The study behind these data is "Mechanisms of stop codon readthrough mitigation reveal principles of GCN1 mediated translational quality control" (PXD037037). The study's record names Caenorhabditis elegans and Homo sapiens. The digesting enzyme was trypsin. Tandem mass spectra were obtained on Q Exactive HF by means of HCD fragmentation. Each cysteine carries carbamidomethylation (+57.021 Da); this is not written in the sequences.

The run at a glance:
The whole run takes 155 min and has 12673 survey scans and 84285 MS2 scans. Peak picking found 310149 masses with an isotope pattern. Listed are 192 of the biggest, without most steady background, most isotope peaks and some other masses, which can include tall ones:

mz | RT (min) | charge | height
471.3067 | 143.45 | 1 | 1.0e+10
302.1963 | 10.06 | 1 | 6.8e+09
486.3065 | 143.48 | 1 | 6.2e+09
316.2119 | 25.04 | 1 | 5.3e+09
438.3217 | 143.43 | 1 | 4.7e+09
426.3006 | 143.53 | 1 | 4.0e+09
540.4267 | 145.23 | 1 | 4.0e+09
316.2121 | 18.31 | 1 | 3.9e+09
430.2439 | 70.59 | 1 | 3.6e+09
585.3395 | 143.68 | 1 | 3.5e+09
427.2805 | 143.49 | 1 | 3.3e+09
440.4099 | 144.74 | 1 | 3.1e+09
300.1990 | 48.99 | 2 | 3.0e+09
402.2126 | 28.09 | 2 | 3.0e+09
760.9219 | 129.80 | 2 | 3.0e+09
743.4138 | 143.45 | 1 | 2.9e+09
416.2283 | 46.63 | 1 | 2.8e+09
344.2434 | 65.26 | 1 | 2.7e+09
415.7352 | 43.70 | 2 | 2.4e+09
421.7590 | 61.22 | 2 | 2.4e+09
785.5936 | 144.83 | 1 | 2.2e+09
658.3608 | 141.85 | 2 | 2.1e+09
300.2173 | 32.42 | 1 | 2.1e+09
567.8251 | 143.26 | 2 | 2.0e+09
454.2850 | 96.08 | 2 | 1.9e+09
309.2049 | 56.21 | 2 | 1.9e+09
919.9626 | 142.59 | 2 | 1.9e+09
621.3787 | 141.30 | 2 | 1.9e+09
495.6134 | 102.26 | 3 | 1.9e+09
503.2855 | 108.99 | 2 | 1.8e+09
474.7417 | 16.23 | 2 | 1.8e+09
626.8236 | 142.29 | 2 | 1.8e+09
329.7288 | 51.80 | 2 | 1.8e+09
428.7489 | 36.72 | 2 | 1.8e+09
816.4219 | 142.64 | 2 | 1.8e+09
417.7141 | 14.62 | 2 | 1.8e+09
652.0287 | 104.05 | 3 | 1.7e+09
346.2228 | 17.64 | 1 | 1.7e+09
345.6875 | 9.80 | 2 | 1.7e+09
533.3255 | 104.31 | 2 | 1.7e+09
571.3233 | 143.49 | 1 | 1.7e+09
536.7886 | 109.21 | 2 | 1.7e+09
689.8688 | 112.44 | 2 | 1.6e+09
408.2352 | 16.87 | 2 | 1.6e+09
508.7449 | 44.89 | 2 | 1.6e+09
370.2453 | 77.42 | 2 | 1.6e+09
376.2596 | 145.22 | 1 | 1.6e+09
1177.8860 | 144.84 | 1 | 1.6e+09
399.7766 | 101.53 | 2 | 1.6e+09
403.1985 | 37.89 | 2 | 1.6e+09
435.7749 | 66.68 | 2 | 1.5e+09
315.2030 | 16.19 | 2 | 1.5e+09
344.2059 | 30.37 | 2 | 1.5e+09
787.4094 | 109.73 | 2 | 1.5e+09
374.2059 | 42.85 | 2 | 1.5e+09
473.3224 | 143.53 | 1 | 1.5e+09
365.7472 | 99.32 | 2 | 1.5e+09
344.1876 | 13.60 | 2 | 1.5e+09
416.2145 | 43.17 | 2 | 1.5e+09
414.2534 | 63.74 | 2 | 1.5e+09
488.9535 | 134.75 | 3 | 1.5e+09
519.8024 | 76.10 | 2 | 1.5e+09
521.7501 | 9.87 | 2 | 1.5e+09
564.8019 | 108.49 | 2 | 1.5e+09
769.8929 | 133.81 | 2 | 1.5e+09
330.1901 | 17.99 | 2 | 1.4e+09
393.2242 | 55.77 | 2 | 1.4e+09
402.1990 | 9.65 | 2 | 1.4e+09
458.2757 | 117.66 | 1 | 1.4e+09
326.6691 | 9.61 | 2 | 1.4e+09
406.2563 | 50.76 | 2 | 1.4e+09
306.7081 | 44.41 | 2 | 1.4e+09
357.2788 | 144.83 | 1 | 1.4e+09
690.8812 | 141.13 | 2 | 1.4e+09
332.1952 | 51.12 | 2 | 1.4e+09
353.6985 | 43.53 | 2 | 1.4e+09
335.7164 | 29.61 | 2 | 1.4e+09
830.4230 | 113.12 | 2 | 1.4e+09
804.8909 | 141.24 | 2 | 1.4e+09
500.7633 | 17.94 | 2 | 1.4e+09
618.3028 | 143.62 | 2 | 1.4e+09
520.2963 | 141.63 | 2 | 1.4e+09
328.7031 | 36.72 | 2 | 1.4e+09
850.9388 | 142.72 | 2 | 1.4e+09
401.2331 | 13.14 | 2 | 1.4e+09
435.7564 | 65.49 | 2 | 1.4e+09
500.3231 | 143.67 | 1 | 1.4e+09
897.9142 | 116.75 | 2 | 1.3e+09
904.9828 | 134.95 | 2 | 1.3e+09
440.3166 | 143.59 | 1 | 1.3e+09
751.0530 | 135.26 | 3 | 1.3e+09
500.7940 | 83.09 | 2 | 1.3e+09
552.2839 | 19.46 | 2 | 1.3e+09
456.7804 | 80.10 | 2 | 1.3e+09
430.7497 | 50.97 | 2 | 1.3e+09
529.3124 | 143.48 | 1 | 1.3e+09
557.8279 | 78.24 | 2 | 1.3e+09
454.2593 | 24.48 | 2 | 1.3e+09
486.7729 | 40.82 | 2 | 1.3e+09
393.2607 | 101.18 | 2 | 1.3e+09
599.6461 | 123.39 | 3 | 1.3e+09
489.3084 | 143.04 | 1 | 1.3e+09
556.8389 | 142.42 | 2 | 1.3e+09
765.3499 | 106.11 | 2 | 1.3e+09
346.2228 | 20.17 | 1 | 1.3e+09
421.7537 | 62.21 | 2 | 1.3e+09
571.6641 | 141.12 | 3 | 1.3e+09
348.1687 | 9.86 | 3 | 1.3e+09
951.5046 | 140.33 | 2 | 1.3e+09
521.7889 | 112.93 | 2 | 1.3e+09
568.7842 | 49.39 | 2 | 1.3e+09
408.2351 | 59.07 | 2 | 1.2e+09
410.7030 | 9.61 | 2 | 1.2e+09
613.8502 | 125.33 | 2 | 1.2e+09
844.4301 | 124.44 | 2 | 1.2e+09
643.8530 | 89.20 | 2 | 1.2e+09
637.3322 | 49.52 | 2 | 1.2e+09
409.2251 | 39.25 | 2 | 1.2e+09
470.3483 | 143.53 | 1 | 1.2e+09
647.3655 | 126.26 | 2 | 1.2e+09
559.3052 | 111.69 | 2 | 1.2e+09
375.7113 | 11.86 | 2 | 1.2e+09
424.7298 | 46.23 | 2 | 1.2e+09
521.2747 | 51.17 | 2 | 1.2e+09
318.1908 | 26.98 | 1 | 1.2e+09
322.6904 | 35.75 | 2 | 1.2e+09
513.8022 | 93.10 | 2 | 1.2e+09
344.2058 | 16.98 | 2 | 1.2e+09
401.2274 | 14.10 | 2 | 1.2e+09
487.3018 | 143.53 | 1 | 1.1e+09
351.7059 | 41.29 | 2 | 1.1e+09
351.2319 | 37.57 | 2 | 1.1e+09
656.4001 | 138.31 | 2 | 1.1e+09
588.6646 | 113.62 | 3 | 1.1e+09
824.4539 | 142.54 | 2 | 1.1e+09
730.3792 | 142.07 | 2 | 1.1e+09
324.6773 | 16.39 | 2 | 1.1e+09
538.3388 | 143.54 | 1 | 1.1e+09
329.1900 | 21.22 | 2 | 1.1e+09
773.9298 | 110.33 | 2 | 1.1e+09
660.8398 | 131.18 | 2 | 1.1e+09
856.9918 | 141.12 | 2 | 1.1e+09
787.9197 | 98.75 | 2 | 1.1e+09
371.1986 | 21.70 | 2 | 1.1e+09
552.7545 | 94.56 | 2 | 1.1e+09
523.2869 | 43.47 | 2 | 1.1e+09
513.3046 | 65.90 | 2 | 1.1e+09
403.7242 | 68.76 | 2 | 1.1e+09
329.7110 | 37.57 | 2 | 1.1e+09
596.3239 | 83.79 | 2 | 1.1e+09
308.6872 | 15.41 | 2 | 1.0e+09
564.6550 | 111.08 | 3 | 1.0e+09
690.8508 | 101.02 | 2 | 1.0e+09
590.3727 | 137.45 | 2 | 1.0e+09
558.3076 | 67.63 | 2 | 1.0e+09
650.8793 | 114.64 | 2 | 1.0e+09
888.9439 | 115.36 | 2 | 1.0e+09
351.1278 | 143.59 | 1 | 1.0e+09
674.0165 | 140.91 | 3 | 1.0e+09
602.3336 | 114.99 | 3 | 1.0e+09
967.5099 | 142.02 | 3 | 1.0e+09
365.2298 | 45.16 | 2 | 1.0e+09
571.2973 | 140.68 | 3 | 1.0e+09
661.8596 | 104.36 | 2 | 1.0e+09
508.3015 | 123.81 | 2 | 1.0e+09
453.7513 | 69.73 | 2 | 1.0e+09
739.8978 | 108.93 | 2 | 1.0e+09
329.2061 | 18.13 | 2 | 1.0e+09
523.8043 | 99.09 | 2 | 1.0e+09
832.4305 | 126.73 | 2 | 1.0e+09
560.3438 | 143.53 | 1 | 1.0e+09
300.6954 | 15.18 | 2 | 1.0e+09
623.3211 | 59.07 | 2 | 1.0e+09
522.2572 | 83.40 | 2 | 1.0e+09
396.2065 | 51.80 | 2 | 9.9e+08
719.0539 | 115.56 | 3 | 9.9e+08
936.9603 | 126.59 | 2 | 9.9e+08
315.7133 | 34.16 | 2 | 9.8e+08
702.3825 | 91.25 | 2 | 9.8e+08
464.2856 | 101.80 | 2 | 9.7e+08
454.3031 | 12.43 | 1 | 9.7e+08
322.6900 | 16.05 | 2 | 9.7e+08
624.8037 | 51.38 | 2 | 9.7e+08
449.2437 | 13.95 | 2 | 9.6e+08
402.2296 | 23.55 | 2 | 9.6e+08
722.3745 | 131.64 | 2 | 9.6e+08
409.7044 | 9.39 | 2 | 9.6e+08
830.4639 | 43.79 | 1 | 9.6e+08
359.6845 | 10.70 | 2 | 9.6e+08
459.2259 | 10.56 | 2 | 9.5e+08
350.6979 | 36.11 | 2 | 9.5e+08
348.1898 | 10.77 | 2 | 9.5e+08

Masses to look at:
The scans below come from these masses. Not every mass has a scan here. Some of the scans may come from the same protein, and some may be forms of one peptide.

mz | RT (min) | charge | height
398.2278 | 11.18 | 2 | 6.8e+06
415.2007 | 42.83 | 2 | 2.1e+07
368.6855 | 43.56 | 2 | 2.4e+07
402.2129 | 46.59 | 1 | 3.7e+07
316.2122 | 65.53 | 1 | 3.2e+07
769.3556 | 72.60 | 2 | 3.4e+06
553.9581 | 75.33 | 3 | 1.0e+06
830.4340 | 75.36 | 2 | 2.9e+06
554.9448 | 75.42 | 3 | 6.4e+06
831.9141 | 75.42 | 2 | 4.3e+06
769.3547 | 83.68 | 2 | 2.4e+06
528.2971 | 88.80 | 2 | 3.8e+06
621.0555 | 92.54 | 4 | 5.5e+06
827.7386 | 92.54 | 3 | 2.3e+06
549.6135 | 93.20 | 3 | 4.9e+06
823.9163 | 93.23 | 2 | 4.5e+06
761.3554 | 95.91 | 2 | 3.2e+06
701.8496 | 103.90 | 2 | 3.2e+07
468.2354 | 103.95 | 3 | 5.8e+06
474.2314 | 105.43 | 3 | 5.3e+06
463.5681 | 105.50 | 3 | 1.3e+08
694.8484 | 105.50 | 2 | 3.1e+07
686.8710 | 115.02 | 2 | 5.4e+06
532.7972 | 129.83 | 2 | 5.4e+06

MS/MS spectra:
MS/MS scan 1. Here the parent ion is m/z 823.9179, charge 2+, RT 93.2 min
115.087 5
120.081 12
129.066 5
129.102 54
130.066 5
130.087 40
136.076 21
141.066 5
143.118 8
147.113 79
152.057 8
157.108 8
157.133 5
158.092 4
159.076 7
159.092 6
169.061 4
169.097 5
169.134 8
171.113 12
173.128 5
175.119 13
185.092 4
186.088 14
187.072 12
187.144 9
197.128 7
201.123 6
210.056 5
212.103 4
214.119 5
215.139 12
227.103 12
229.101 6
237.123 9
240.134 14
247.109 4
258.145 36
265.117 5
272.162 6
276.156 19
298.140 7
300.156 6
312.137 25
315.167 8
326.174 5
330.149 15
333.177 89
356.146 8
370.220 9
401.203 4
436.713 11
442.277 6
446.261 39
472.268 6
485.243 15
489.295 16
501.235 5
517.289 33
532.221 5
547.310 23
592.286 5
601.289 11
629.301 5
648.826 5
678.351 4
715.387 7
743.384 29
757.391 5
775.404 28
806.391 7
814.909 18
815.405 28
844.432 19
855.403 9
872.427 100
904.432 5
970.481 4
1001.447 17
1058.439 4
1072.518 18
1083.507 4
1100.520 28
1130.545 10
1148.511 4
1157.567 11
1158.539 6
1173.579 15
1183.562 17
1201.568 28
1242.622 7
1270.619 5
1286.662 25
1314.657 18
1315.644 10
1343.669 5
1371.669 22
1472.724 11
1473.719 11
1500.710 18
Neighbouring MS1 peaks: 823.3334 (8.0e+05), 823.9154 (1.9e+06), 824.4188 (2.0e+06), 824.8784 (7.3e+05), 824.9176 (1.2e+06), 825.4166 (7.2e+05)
Candidates:
* RVNFPEEPMTLGEK	99%
Protein: LDL receptor repeat-containing protein egg-1 (egg-1, Q09967)
Explained peaks: {"imm. F": 120.081, "y1-H2O+": 129.102, "y1-NH3+": 130.087, "internal-LG-CO": 143.118, "y1+": 147.113, "internal-GE-CO": 159.076, "internal-GE-H2O": 169.061, "internal-LG": 171.113, "internal-GE": 187.072, "internal-TL-CO": 187.144, "internal-TL-H2O": 197.128, "internal-VN": 214.119, "internal-TL": 215.139, "internal-PE": 227.103, "internal-PM": 229.101, "y2-H2O+": 258.145, "internal-TLG": 272.162, "y2+": 276.156, "internal-LGE": 300.156, "internal-PMT-H2O": 312.137, "y3-H2O+": 315.167, "internal-PMT": 330.149, "y3+": 333.177, "internal-PEE": 356.146, "b3+": 370.220, "internal-TLGE": 401.203, "b7++": 436.713, "y4+": 446.261, "b8++": 485.243, "a4+": 489.295, "b4+": 517.289, "y5+": 547.310, "b10-H2O++": 592.286, "b10++": 601.289, "internal-PMTLGE": 629.301, "b11-H2O++": 648.826, "y6+": 678.351, "a6+": 715.387, "b6+": 743.384, "y7-H2O+": 757.391, "y7+": 775.404, "precursor-H2O++": 814.909, "precursor-NH3++": 815.405, "a7+": 844.432, "b7-NH3+": 855.403, "b7+": 872.427, "a9+": 1072.518, "b9+": 1100.520, "y10+": 1130.545, "a10+": 1173.579, "b10-H2O+": 1183.562, "b10+": 1201.568, "a11+": 1286.662, "b11+": 1314.657, "b12+": 1371.669, "y13-H2O+": 1472.724, "y13-H2O+ isotope": 1473.719, "b13+": 1500.710}

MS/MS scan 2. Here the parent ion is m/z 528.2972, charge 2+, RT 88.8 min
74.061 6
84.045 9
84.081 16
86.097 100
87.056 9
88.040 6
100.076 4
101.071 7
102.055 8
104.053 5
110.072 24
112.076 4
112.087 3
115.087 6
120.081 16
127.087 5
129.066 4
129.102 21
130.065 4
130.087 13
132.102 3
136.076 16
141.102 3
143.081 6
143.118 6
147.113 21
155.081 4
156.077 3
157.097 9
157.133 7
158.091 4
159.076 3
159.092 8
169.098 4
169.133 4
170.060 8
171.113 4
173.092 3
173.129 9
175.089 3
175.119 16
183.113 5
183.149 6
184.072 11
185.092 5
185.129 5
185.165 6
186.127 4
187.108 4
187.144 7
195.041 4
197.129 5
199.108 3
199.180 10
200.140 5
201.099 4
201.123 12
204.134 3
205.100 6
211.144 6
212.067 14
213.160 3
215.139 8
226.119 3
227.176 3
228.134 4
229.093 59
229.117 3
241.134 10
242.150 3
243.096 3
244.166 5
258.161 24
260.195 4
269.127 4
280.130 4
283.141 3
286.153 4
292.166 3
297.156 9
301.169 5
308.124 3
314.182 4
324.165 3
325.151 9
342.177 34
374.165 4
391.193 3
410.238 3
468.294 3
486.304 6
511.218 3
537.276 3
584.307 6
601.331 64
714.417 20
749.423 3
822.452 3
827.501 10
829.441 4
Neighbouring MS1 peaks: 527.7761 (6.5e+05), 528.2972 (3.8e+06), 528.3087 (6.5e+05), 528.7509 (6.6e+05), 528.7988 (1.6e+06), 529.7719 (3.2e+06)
Candidates:
* NNLLPLTRD	95%
Protein: Uncharacterized protein T28D9.4 (T28D9.4, Q10023)
Explained peaks: {"imm. T": 74.061, "imm. L/I": 86.097, "a1+": 87.056, "imm. D": 88.040, "imm. R-NH3": 112.087, "a2+": 201.099, "b2-NH3+": 212.067, "b2+": 229.093, "y5-H2O++": 292.166, "y5++": 301.169, "a3+": 314.182, "b3-H2O+": 324.165, "b3-NH3+": 325.151, "b3+": 342.177, "y3-NH3+": 374.165, "y3+": 391.193, "internal-PLTR": 468.294, "y5-NH3+": 584.307, "y5+": 601.331, "y6+": 714.417, "b7-NH3+": 749.423, "y7+": 827.501}

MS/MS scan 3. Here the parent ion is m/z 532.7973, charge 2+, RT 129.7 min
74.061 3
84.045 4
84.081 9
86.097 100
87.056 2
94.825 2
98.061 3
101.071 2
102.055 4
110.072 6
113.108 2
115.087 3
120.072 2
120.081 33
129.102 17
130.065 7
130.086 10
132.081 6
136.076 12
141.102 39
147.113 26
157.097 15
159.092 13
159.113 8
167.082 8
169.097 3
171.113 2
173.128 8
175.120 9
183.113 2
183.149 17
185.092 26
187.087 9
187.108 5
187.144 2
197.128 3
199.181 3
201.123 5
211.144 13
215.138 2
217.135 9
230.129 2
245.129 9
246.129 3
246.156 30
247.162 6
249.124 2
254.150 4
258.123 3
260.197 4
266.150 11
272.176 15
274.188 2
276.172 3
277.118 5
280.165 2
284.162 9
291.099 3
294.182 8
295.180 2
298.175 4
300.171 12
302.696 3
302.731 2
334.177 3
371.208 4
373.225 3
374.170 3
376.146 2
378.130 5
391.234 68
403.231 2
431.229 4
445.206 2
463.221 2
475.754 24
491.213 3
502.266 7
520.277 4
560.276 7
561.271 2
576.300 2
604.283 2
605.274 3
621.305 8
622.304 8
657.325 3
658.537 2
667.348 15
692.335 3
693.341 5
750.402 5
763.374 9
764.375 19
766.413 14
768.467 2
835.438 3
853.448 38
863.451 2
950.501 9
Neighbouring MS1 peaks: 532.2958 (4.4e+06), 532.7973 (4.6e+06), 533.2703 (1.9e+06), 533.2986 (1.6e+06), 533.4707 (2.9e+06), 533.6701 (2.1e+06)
Candidates:
* LPSVFEPFK as its M+1 isotope	99%
Protein: Domain of unknown function WSN domain-containing protein (CELE_M162.7, H2L2I7)
Explained peaks: {"imm. E-H2O": 84.045, "imm. K-NH3": 84.081, "imm. L/I": 86.097, "imm. E": 102.055, "imm. F": 120.081, "y1-H2O+": 129.102, "y1-NH3+": 130.086, "y1+": 147.113, "internal-PS-CO": 157.097, "internal-SV-CO": 159.113, "internal-PS-H2O": 167.082, "internal-SV-H2O": 169.097, "a2+": 183.149, "internal-PS": 185.092, "internal-SV": 187.108, "b2+": 211.144, "internal-PF-CO": 217.135, "internal-PF": 245.129, "internal-FE-CO": 249.124, "internal-PSV-H2O": 266.150, "y2-H2O+": 276.172, "internal-FE": 277.118, "b3-H2O+": 280.165, "internal-PSV": 284.162, "y2+": 294.182, "b3+": 298.175, "y5++": 334.177, "y3-H2O+": 373.225, "internal-FEP": 374.170, "y3+": 391.234, "internal-PSVF": 431.229, "internal-SVFE": 463.221, "y8++": 475.754, "y4-H2O+": 502.266, "y4+": 520.277, "internal-PSVFE": 560.276, "internal-PSVFEP": 657.325, "y5+": 667.348, "y6+": 766.413, "y7-H2O+": 835.438, "y7+": 853.448, "y8+": 950.501}

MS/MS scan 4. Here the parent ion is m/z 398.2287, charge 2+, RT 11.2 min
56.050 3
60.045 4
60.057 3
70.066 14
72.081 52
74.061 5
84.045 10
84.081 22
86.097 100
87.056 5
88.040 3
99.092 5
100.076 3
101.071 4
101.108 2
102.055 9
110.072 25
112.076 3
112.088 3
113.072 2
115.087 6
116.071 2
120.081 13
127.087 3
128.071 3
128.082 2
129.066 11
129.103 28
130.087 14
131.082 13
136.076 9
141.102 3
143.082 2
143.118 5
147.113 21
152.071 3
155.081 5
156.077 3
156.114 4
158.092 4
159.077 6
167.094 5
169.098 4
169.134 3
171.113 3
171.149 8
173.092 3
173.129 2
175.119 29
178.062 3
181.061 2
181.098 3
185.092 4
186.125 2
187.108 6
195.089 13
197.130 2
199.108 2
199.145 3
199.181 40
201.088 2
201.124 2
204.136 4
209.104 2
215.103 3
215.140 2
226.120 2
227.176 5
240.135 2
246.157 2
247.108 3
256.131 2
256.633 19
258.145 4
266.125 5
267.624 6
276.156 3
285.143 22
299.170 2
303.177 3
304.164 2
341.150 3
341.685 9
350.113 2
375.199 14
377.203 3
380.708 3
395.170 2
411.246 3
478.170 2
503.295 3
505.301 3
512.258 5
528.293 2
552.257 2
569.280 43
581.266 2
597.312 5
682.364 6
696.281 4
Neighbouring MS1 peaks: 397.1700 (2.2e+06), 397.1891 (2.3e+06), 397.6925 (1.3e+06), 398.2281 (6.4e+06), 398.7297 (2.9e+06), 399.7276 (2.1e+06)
Candidates:
* LIGHAER	98%
Protein: Acyl-CoA dehydrogenase family member 11 (acds-10, O01590)
Explained peaks: {"imm. E-H2O": 84.045, "imm. L/I": 86.097, "imm. E": 102.055, "imm. H": 110.072, "imm. R-NH3": 112.088, "internal-IG-CO": 143.118, "y1-NH3+": 158.092, "internal-GH-CO": 167.094, "internal-IG": 171.113, "internal-AE-CO": 173.092, "y1+": 175.119, "internal-GH": 195.089, "a2+": 199.181, "internal-AE": 201.088, "internal-HA": 209.104, "b2+": 227.176, "y4++": 256.633, "internal-GHA": 266.125, "y5++": 285.143, "y2+": 304.164, "y6++": 341.685, "y3+": 375.199, "internal-GHAE": 395.170, "y4+": 512.258, "y5-NH3+": 552.257, "y5+": 569.280, "y6+": 682.364}

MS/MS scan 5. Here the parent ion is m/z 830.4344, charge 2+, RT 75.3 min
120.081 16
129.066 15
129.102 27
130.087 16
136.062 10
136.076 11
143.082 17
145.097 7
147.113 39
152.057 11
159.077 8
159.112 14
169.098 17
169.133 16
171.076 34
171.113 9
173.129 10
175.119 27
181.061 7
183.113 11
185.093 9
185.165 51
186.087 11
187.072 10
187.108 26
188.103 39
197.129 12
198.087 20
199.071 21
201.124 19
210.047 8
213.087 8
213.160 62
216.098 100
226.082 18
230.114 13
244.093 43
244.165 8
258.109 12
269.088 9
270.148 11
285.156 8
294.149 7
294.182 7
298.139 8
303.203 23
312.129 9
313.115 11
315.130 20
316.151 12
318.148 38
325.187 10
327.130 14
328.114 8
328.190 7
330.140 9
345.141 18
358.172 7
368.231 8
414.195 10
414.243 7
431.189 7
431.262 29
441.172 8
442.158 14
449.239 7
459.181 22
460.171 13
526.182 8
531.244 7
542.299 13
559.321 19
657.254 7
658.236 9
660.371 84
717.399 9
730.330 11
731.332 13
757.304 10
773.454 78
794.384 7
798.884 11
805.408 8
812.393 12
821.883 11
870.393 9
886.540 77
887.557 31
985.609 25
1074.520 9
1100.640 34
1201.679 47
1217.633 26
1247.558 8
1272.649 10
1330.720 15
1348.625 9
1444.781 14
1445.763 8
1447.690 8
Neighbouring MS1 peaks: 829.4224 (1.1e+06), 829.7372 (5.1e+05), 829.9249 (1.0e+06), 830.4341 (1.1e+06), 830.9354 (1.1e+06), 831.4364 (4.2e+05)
Candidates:
* NTNETDVIITQQGVK	99%
Protein: 60S ribosomal protein L23 (CELE_F45E12.5, H2KZ52)
Explained peaks: {"y1-H2O+": 129.102, "y1-NH3+": 130.087, "y1+": 147.113, "internal-VI-CO": 185.165, "internal-QG": 186.087, "a2+": 188.103, "b2-H2O+": 198.087, "b2-NH3+": 199.071, "internal-VI": 213.160, "b2+": 216.098, "internal-NE-H2O": 226.082, "internal-TQ": 230.114, "internal-NE": 244.093, "internal-QGV": 285.156, "internal-TDV-H2O": 298.139, "y3+": 303.203, "b3-H2O+": 312.129, "b3-NH3+": 313.115, "internal-TDV": 316.151, "internal-TNE-H2O": 327.130, "internal-DVI": 328.190, "b3+": 330.140, "internal-TNE": 345.141, "internal-TQQ": 358.172, "a4+": 431.189, "y4+": 431.262, "b4-H2O+": 441.172, "b4-NH3+": 442.158, "b4+": 459.181, "internal-NETD": 460.171, "y5-NH3+": 542.299, "y5+": 559.321, "b6-H2O+": 657.254, "b6-NH3+": 658.236, "y6+": 660.371, "b7-NH3+": 757.304, "y7+": 773.454, "b8-NH3+": 870.393, "y8+": 886.540, "y9+": 985.609, "y10+": 1100.640, "y11+": 1201.679, "y12+": 1330.720, "y13+": 1444.781}

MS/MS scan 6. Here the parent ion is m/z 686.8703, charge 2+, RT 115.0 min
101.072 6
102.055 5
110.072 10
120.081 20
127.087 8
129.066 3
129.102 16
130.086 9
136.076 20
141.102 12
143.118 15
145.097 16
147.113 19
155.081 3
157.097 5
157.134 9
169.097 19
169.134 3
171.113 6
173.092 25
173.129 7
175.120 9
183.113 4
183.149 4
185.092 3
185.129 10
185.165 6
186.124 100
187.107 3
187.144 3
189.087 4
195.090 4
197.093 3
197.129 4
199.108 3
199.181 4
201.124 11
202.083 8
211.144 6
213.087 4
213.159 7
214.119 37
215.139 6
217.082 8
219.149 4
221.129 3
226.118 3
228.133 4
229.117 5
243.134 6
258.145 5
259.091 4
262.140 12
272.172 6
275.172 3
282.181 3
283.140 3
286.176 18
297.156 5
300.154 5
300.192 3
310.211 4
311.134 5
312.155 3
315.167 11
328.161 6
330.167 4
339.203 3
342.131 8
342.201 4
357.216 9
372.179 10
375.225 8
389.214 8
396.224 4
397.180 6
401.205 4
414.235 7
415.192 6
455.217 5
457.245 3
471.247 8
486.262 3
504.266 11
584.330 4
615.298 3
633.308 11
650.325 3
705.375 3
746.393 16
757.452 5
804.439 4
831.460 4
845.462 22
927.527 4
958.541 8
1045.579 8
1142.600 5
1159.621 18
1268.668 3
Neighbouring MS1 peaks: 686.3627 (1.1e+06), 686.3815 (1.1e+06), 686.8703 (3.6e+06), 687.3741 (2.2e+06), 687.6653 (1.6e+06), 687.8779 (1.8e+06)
Candidates:
* NVNSIVLEEIDK	99%
Protein: Domain of unknown function WSN domain-containing protein (CELE_M162.7, H2L2I7)
Explained peaks: {"imm. E": 102.055, "y1-H2O+": 129.102, "y1-NH3+": 130.086, "y1+": 147.113, "a2+": 186.124, "b2-NH3+": 197.093, "b2+": 214.119, "y2+": 262.140, "internal-SIV-H2O": 282.181, "internal-NSI-H2O": 297.156, "internal-SIV": 300.192, "b3-NH3+": 311.134, "internal-NSI": 315.167, "b3+": 328.161, "internal-VLE": 342.201, "y3-H2O+": 357.216, "internal-LEE": 372.179, "y3+": 375.225, "b4-H2O+": 397.180, "internal-VNSI": 414.235, "b4+": 415.192, "internal-VLEE": 471.247, "y4+": 504.266, "y5-H2O+": 615.298, "y5+": 633.308, "y6+": 746.393, "y7+": 845.462, "y8+": 958.541, "y9+": 1045.579, "y10-NH3+": 1142.600, "y10+": 1159.621}

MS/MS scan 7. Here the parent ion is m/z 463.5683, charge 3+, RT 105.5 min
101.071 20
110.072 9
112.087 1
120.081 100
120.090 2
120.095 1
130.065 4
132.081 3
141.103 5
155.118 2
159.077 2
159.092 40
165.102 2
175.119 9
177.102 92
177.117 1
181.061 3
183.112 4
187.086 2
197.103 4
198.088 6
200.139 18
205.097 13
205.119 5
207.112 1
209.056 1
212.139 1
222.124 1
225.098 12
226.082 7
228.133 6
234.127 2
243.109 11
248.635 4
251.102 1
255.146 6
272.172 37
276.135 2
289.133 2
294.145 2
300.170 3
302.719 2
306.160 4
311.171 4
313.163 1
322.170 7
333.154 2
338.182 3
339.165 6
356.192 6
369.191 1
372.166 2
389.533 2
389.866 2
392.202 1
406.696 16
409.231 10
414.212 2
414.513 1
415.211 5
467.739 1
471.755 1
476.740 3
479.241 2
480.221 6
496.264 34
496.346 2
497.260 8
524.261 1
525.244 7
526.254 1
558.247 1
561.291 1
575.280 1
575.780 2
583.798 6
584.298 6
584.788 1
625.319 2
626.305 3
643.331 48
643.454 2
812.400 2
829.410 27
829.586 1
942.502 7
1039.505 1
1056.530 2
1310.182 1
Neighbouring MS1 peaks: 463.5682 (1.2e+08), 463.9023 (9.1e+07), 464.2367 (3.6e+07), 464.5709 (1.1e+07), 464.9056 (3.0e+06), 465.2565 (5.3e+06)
Candidates:
* GFQNLWFSHPR	99%
Protein: Small ribosomal subunit protein uS14 (rps-29, P90983)
Explained peaks: {"imm. Q": 101.071, "imm. H": 110.072, "imm. R-NH3": 112.087, "imm. F": 120.081, "imm. W": 159.092, "y1+": 175.119, "a2+": 177.102, "b2-H2O+": 187.086, "internal-SH-CO": 197.103, "internal-NL-CO": 200.139, "b2+": 205.097, "y3++": 205.119, "internal-SH": 225.098, "internal-NL": 228.133, "internal-QN": 243.109, "y4++": 248.635, "y2-NH3+": 255.146, "y2+": 272.172, "internal-FQ": 276.135, "internal-LW": 300.170, "y5-H2O++": 313.163, "y5++": 322.170, "b3+": 333.154, "internal-QNL": 356.192, "internal-FSH": 372.166, "y3-NH3+": 392.202, "y6-NH3++": 406.696, "y3+": 409.231, "internal-NLW": 414.212, "y6++": 415.211, "y7++": 471.755, "y4-NH3+": 479.241, "y4+": 496.264, "internal-WFSH": 558.247, "y9-H2O++": 583.798, "y9-H2O++ isotope": 584.298, "y5-H2O+": 625.319, "y5-NH3+": 626.305, "y5+": 643.331, "y6+": 829.410, "y7+": 942.502, "y8-NH3+": 1039.505, "y8+": 1056.530}

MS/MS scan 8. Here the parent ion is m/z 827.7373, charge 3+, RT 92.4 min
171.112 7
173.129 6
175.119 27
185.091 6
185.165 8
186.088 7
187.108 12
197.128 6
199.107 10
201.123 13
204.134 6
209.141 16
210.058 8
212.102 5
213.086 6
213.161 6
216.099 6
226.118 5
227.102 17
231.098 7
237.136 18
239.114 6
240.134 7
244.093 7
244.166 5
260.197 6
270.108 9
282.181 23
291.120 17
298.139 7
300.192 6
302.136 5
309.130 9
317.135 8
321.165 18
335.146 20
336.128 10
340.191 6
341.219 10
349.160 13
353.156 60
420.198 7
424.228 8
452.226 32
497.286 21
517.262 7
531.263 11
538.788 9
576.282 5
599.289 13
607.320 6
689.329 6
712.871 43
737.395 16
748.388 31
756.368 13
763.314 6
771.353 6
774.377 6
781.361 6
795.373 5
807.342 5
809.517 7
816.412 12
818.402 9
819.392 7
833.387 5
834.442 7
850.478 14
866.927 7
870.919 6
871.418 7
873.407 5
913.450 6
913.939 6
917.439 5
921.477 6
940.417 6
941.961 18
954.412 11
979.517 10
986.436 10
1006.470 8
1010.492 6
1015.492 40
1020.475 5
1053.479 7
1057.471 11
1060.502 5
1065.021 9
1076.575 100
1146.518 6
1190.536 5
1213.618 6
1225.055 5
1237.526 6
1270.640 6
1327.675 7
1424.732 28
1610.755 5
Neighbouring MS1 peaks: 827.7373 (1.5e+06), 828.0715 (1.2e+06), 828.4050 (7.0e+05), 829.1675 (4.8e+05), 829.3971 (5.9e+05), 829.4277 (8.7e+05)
Candidates:
* NTHVFGSQDAPGGHPEITFTNVR	99%
Protein: Acyl-CoA dehydrogenase family member 11 (acds-10, O01590)
Explained peaks: {"y1+": 175.119, "internal-PE-CO": 199.107, "internal-HV-CO": 209.141, "internal-PGG": 212.102, "b2+": 216.099, "internal-APG": 226.118, "internal-PE": 227.102, "internal-HV": 237.136, "internal-TH": 239.114, "internal-QD": 244.093, "b3-H2O+": 335.146, "b3-NH3+": 336.128, "internal-PGGH": 349.160, "b3+": 353.156, "a4+": 424.228, "b4+": 452.226, "y9++": 538.788, "b5+": 599.289, "y10++": 607.320, "y13++": 712.871, "y6+": 737.395, "y14++": 748.388, "y7+": 850.478, "b8+": 871.418, "y17++": 913.450, "y18++": 941.961, "y8+": 979.517, "b9+": 986.436, "y19++": 1015.492, "b10+": 1057.471, "y20++": 1065.021, "y9+": 1076.575, "y11+": 1270.640, "y12+": 1327.675, "y13+": 1424.732}

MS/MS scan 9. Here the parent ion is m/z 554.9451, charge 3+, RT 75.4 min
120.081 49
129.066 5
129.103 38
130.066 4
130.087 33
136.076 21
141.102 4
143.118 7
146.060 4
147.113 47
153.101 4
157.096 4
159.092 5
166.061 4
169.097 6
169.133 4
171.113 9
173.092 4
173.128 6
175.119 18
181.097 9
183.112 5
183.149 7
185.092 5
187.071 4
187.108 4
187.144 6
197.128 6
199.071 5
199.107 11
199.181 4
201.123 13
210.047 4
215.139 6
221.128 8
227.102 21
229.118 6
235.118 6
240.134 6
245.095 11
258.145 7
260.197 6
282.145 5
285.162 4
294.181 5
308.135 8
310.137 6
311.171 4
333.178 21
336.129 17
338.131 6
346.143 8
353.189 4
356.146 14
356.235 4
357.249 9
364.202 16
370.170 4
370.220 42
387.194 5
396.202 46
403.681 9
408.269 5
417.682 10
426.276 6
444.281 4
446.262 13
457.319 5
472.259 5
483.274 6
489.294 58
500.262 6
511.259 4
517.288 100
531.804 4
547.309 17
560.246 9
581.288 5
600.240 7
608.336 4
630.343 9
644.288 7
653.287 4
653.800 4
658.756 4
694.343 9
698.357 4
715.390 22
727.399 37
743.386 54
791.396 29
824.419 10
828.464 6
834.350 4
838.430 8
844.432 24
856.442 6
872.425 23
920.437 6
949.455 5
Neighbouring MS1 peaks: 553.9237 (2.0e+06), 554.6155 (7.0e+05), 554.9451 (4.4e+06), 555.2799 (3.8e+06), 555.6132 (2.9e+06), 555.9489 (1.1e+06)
Compared with scan 1, this peptide measures about 15.99 Da heavier. The peaks in common include scan 1's b3+, b4+, b6+, b7+, y1+, y3+, y4+ and y5+. Shifted by that mass: that scan's y6+ to 694.343, y7+ to 791.396.
Candidates:
* RVNFPEEPM[+15.9949]TLGEK	99%
Protein: LDL receptor repeat-containing protein egg-1 (egg-1, Q09967)
Explained peaks: {"b2-NH3++": 120.081, "y1-H2O+": 129.103, "y2-NH3++": 130.066, "y1-NH3+": 130.087, "internal-LG-CO": 143.118, "y1+": 147.113, "internal-LG": 171.113, "internal-GE": 187.071, "internal-TL-CO": 187.144, "internal-TL-H2O": 197.128, "internal-PE-CO": 199.107, "internal-TL": 215.139, "internal-PE": 227.102, "internal-PM[+15.9949]": 245.095, "y2-H2O+": 258.145, "y3+": 333.178, "internal-PM[+15.9949]T": 346.143, "b3-NH3+": 353.189, "internal-PEE": 356.146, "y7-CH4SO++": 364.202, "b3+": 370.220, "y7-H2O++": 387.194, "y7++": 396.202, "y4+": 446.262, "a4+": 489.294, "b4-NH3+": 500.262, "b4+": 517.288, "y5+": 547.309, "y6-CH4SO+": 630.343, "y6+": 694.343, "a6+": 715.390, "y7-CH4SO+": 727.399, "b6+": 743.386, "y7+": 791.396, "a7+": 844.432, "y8-CH4SO+": 856.442, "b7+": 872.425, "y8+": 920.437}

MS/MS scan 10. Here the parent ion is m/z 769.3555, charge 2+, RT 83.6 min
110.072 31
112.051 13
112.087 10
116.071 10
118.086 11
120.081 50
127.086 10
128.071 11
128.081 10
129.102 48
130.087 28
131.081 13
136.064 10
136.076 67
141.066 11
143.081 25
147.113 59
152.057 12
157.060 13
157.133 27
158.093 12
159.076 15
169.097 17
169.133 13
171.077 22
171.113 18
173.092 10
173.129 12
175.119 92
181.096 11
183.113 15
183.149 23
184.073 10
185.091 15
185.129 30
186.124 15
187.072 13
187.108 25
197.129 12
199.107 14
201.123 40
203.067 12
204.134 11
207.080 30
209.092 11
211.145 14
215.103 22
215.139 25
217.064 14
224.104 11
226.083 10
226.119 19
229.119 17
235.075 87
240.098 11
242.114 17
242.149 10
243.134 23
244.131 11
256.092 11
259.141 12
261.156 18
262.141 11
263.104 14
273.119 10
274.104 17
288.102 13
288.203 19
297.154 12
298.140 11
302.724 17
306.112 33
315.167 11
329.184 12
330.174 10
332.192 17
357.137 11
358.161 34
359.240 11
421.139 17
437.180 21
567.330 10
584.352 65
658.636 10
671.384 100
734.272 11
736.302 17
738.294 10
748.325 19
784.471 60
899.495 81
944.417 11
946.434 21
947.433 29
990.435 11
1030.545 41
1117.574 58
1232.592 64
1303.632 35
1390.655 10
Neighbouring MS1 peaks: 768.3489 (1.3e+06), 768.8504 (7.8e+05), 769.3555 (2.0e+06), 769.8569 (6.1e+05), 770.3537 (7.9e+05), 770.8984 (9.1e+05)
Candidates:
* M[+15.9949]SADSMDISPQAIR	99%
Protein: LDL receptor repeat-containing protein egg-1 (egg-1, Q09967)
Explained peaks: {"imm. R-NH3": 112.087, "y1-NH3+": 158.093, "b2-CH4SO+": 171.077, "y1+": 175.119, "a2+": 207.080, "b2-H2O+": 217.064, "b2+": 235.075, "b3-CH4SO+": 242.114, "internal-SAD-H2O": 256.092, "internal-SAD": 274.104, "b3-H2O+": 288.102, "y2+": 288.203, "internal-PQA": 297.154, "b3+": 306.112, "y3+": 359.240, "b4+": 421.139, "y5-NH3+": 567.330, "y5+": 584.352, "y6+": 671.384, "y7+": 784.471, "y8+": 899.495, "y9+": 1030.545, "y10+": 1117.574, "y11+": 1232.592, "y12+": 1303.632, "y13+": 1390.655}

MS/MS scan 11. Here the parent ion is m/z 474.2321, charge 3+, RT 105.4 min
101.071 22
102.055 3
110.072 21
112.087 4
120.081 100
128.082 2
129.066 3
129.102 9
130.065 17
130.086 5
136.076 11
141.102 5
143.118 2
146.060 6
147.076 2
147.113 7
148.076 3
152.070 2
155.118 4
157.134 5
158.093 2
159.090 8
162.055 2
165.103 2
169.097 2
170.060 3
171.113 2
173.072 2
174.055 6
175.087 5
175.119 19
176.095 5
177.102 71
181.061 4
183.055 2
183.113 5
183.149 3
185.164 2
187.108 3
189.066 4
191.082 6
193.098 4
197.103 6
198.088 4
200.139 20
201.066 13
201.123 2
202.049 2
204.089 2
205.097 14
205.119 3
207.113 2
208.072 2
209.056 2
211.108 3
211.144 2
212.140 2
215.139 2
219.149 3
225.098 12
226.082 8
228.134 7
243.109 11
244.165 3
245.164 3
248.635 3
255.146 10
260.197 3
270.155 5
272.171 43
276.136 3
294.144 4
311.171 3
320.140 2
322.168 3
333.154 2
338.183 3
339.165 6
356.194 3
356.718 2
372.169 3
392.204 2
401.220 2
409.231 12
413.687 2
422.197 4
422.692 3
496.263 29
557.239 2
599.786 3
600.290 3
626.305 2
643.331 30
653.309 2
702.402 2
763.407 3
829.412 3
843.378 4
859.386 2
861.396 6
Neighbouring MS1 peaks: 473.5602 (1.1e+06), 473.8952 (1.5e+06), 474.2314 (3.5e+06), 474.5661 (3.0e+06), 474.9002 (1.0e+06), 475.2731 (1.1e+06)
Compared with scan 7, the neutral mass is about 31.99 Da heavier. Shared peaks include scan 7's y1+, y2+, y3+, y3++, y4+, y4++, y5+ and y5++. Moved by the same mass: scan 7's y6+ to 861.396.
Candidates:
* GFQNLW[+31.9898]FSHPR	90%
Protein: Small ribosomal subunit protein uS14 (rps-29, P90983)
Explained peaks: {"imm. Q": 101.071, "imm. H": 110.072, "imm. R-NH3": 112.087, "imm. F": 120.081, "y1-NH3+": 158.093, "imm. W": 159.090, "y1+": 175.119, "a2+": 177.102, "internal-SH-CO": 197.103, "internal-NL-CO": 200.139, "b2+": 205.097, "y3++": 205.119, "internal-SH": 225.098, "internal-NL": 228.134, "internal-QN": 243.109, "y4++": 248.635, "y2-NH3+": 255.146, "y2+": 272.171, "internal-FQ": 276.136, "y5++": 322.168, "b3+": 333.154, "internal-QNL": 356.194, "internal-FSH": 372.169, "y3-NH3+": 392.204, "y3+": 409.231, "y6-H2O++": 422.197, "y6-NH3++": 422.692, "y4+": 496.263, "y9-H2O++": 599.786, "y9-H2O++ isotope": 600.290, "y5-NH3+": 626.305, "y5+": 643.331, "y6+": 861.396}

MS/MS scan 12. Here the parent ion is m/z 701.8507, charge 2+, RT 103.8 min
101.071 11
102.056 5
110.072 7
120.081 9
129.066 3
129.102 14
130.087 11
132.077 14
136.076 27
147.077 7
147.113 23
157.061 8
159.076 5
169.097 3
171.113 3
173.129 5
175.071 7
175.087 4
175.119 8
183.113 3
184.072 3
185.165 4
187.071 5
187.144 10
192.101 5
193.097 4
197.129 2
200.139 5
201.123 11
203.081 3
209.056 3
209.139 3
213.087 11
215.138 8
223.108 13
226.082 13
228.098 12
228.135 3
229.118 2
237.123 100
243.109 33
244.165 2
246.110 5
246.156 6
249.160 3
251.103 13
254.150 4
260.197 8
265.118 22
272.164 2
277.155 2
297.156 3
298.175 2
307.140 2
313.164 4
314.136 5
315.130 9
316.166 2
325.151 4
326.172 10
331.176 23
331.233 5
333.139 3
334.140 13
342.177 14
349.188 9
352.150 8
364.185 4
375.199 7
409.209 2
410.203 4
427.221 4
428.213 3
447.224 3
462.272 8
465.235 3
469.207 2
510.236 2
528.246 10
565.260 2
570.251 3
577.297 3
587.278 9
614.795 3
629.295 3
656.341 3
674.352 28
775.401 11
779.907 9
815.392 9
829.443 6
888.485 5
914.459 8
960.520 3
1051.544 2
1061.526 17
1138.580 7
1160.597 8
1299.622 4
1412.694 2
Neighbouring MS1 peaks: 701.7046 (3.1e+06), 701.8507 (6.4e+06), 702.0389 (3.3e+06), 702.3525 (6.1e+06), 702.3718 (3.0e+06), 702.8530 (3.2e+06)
Candidates:
* NQVFVDLPDEAR	99%
Protein: Schlafen-like protein 2 (tofu-2, Q19614)
Explained peaks: {"imm. Q": 101.071, "imm. E": 102.056, "imm. F": 120.081, "y1+": 175.119, "b2-NH3+": 226.082, "b2+": 243.109, "y2+": 246.156, "b3-NH3+": 325.151, "b3+": 342.177, "y3+": 375.199, "y5-NH3+": 570.251, "y5+": 587.278, "y7+": 815.392, "y8+": 914.459, "y9+": 1061.526, "y10+": 1160.597}

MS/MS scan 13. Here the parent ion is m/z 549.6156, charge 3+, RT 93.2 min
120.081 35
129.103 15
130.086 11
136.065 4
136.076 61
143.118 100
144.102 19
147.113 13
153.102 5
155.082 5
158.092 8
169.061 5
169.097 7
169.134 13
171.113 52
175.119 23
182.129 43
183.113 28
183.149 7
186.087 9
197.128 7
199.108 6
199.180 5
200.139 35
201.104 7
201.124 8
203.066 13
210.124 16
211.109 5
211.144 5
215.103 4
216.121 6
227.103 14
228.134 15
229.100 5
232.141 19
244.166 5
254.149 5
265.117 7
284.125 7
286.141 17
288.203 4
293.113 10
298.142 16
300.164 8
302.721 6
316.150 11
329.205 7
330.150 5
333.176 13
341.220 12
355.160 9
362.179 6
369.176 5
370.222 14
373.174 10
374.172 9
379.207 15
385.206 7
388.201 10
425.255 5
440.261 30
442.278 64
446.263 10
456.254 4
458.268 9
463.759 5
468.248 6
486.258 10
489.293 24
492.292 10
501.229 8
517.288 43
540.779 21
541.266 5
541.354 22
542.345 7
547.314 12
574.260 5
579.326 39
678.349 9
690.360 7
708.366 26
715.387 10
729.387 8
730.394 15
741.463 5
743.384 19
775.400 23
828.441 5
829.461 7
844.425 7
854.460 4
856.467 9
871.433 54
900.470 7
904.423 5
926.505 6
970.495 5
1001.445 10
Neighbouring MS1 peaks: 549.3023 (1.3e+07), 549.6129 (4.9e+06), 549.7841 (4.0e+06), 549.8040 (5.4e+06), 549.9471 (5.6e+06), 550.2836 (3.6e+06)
The same neutral mass as scan 1, at another charge and at about the same time. The peaks in common include that scan's b4+, b6+, y1+, y3+, y4+, y5+, y6+ and y7+.
Candidates:
* RVNFPEEPMTLGEK	99%
Protein: LDL receptor repeat-containing protein egg-1 (egg-1, Q09967)
Explained peaks: {"b2-NH3++": 120.081, "y1-H2O+": 129.103, "y1-NH3+": 130.086, "y1+": 147.113, "y3-NH3+": 316.150, "y3+": 333.176, "b3+": 370.222, "y7++": 388.201, "y4+": 446.263, "a4+": 489.293, "b4+": 517.288, "y5+": 547.314, "y6+": 678.349, "a6+": 715.387, "b6+": 743.384, "y7+": 775.400}

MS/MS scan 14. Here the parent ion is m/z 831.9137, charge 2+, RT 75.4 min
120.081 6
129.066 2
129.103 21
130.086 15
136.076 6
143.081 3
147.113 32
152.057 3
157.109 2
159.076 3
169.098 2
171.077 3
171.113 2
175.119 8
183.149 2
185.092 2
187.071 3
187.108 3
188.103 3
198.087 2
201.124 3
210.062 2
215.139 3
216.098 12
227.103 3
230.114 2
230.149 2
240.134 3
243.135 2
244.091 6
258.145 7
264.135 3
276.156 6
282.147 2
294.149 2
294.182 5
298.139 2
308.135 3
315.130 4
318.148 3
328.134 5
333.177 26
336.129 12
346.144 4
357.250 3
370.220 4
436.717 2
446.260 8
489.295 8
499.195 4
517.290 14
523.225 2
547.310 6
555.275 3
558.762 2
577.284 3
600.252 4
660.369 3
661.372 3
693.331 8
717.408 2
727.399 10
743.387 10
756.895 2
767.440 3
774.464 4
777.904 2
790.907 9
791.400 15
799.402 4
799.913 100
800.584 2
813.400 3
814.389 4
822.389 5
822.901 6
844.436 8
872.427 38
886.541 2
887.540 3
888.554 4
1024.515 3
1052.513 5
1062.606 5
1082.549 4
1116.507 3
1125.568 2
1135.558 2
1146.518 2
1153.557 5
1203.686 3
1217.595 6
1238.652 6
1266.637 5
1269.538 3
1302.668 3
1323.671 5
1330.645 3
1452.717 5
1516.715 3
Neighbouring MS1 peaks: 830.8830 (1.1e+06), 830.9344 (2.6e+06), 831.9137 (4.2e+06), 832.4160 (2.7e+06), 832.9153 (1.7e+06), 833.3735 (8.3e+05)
The same neutral mass as scan 9, at another charge and at about the same time. Shared peaks include scan 9's b4+, b6+, b7+, y1+, y3+, y4+, y5+ and y7+.
Candidates:
* RVNFPEEPM[+15.9949]TLGEK	99%
Protein: LDL receptor repeat-containing protein egg-1 (egg-1, Q09967)
Explained peaks: {"imm. F": 120.081, "y1-H2O+": 129.103, "y1-NH3+": 130.086, "y1+": 147.113, "y2-H2O+": 258.145, "y2+": 276.156, "internal-PM[+15.9949]T-H2O": 328.134, "y3+": 333.177, "internal-PM[+15.9949]T": 346.144, "b3+": 370.220, "b7++": 436.717, "y4+": 446.260, "a4+": 489.295, "b4+": 517.290, "y5+": 547.310, "b9++": 558.762, "y7-CH4SO+": 727.399, "b6+": 743.387, "y7+": 791.400, "precursor-CH4SO++": 799.913, "precursor-H2O++": 822.901, "a7+": 844.436, "b7+": 872.427, "b9-CH4SO+": 1052.513, "b9+": 1116.507, "b12-CH4SO+": 1323.671, "b11+": 1330.645, "b13-CH4SO+": 1452.717, "b13+": 1516.715}

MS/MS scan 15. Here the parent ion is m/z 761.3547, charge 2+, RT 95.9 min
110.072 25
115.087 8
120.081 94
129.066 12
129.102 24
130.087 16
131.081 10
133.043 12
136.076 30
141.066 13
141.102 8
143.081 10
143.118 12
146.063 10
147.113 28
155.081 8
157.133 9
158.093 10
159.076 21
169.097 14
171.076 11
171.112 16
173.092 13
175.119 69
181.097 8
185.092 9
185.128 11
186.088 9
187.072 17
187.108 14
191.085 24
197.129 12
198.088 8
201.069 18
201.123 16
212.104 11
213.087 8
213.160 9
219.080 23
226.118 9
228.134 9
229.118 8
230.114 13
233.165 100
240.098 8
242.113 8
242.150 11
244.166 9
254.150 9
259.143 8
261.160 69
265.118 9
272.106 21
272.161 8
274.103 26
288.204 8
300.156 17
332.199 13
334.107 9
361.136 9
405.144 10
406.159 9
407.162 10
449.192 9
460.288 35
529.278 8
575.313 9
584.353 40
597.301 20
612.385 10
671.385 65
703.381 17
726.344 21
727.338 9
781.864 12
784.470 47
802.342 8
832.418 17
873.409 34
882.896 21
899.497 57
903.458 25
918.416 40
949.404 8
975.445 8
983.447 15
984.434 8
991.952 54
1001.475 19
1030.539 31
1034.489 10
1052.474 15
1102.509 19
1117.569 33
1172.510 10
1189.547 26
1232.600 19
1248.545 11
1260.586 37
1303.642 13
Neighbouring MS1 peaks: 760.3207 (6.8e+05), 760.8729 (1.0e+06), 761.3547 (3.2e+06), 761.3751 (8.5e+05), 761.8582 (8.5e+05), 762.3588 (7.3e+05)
Against scan 10, this peptide measures about 16.00 Da lighter. Recurring here: that scan's y5+, y6+, y7+, y8+, y9+, y10+, y11+ and y12+. Shifted by that mass: scan 10's b2+ to 219.080, b4+ to 405.144.
Candidates:
* MSADSMDISPQAIR	99%
Protein: LDL receptor repeat-containing protein egg-1 (egg-1, Q09967)
Explained peaks: {"y1-NH3+": 158.093, "y1+": 175.119, "a2+": 191.085, "b2-H2O+": 201.069, "b2+": 219.080, "b3-H2O+": 272.106, "internal-SAD": 274.103, "y2+": 288.204, "internal-DSM": 334.107, "internal-SADS": 361.136, "b4+": 405.144, "y5+": 584.353, "y6+": 671.385, "y7+": 784.470, "y8+": 899.497, "y9+": 1030.539, "y10+": 1117.569, "y11+": 1232.600, "y12+": 1303.642}
Looks chimeric with: FLASTQFESTYAR (2+, m/z 760.87): b2+ 261.160, b3+ 332.199, y5+ 597.301, y6+ 726.344, y7+ 873.409, y8+ 1001.475, y10+ 1189.547, y11+ 1260.586

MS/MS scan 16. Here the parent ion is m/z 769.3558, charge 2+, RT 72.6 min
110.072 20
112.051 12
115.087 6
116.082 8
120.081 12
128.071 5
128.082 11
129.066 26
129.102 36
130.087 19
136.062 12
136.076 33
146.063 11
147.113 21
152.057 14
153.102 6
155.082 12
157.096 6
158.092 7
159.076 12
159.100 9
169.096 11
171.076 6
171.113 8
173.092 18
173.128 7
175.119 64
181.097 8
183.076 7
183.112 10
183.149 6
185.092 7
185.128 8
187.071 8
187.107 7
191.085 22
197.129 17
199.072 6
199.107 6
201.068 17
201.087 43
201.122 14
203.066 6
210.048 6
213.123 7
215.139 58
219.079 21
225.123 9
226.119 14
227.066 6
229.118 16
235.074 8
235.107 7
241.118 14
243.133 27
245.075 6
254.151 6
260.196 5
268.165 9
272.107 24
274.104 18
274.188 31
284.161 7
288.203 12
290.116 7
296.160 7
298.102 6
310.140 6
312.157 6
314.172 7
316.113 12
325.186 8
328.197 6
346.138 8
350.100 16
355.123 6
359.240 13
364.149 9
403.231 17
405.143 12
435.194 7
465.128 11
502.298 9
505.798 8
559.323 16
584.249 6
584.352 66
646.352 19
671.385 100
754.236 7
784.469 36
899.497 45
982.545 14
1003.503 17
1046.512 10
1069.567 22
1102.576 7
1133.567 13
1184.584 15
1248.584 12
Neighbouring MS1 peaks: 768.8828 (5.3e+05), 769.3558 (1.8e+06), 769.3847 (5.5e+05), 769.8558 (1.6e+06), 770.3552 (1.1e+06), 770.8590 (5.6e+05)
The same precursor as scan 10, but 11 min earlier. A modification may sit on another residue here, which would move the fragments between the two sites. Recurring here: that scan's y1+, y2+, y3+, y5+, y6+, y7+ and y8+.
Candidates:
* MSADSM[+15.9949]DISPQAIR	99%
Protein: LDL receptor repeat-containing protein egg-1 (egg-1, Q09967)
Explained peaks: {"y1-NH3+": 158.092, "y1+": 175.119, "a2+": 191.085, "b2-H2O+": 201.068, "b2+": 219.079, "b3-H2O+": 272.107, "internal-SAD": 274.104, "y2+": 288.203, "b3+": 290.116, "internal-DSM[+15.9949]": 350.100, "y3+": 359.240, "b4+": 405.143, "internal-DSM[+15.9949]D": 465.128, "y5+": 584.352, "y6+": 671.385, "b7+": 754.236, "y7+": 784.469, "y8+": 899.497, "y9+": 1046.512, "y10-CH4SO+": 1069.567, "y10+": 1133.567, "y11-CH4SO+": 1184.584, "y11+": 1248.584}

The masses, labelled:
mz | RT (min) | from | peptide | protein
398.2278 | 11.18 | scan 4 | LIGHAER | acds-10
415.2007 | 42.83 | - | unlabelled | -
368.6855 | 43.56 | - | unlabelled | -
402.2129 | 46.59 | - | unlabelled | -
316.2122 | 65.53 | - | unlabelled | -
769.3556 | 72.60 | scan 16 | MSADSM[+15.9949]DISPQAIR | egg-1
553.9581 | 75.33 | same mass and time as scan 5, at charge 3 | NTNETDVIITQQGVK | 60S ribosomal protein L23 (H2KZ52)
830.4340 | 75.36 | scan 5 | NTNETDVIITQQGVK | 60S ribosomal protein L23 (H2KZ52)
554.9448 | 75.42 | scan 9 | RVNFPEEPM[+15.9949]TLGEK | egg-1
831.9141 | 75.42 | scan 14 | RVNFPEEPM[+15.9949]TLGEK | egg-1
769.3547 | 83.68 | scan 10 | M[+15.9949]SADSMDISPQAIR | egg-1
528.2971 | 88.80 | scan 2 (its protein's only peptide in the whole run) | NNLLPLTRD | T28D9.4 (rests on one peptide)
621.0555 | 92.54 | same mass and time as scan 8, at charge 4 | NTHVFGSQDAPGGHPEITFTNVR | acds-10
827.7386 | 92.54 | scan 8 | NTHVFGSQDAPGGHPEITFTNVR | acds-10
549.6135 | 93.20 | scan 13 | RVNFPEEPMTLGEK | egg-1
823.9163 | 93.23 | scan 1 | RVNFPEEPMTLGEK | egg-1
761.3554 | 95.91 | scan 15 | MSADSMDISPQAIR | egg-1
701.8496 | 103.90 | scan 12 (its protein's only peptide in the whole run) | NQVFVDLPDEAR | tofu-2 (rests on one peptide)
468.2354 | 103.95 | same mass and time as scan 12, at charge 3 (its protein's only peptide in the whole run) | NQVFVDLPDEAR | tofu-2 (rests on one peptide)
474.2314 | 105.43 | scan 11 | GFQNLW[+31.9898]FSHPR | rps-29
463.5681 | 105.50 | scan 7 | GFQNLWFSHPR | rps-29
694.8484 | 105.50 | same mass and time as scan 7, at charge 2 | GFQNLWFSHPR | rps-29
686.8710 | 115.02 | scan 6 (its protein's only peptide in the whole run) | NVNSIVLEEIDK | Domain of unknown function WSN domain-containing protein (H2L2I7) (rests on one peptide)
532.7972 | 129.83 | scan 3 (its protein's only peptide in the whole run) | LPSVFEPFK as its M+1 isotope | Domain of unknown function WSN domain-containing protein (H2L2I7) (rests on one peptide)

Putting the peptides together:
- Scans 1, 9, 10, 13, 14, 15 and 16: 2 peptides of LDL receptor repeat-containing protein egg-1 (egg-1, Q09967). These scans cover residues 10-23 and 78-91 of its 551 residues.
- Scans 3 and 6: 2 peptides of Domain of unknown function WSN domain-containing protein (CELE_M162.7, H2L2I7). These scans cover residues 223-231 and 599-610 of its 735 residues.
- Scans 4 and 8: 2 peptides of Acyl-CoA dehydrogenase family member 11 (acds-10, O01590). These scans cover residues 797-819 and 851-857 of its 985 residues.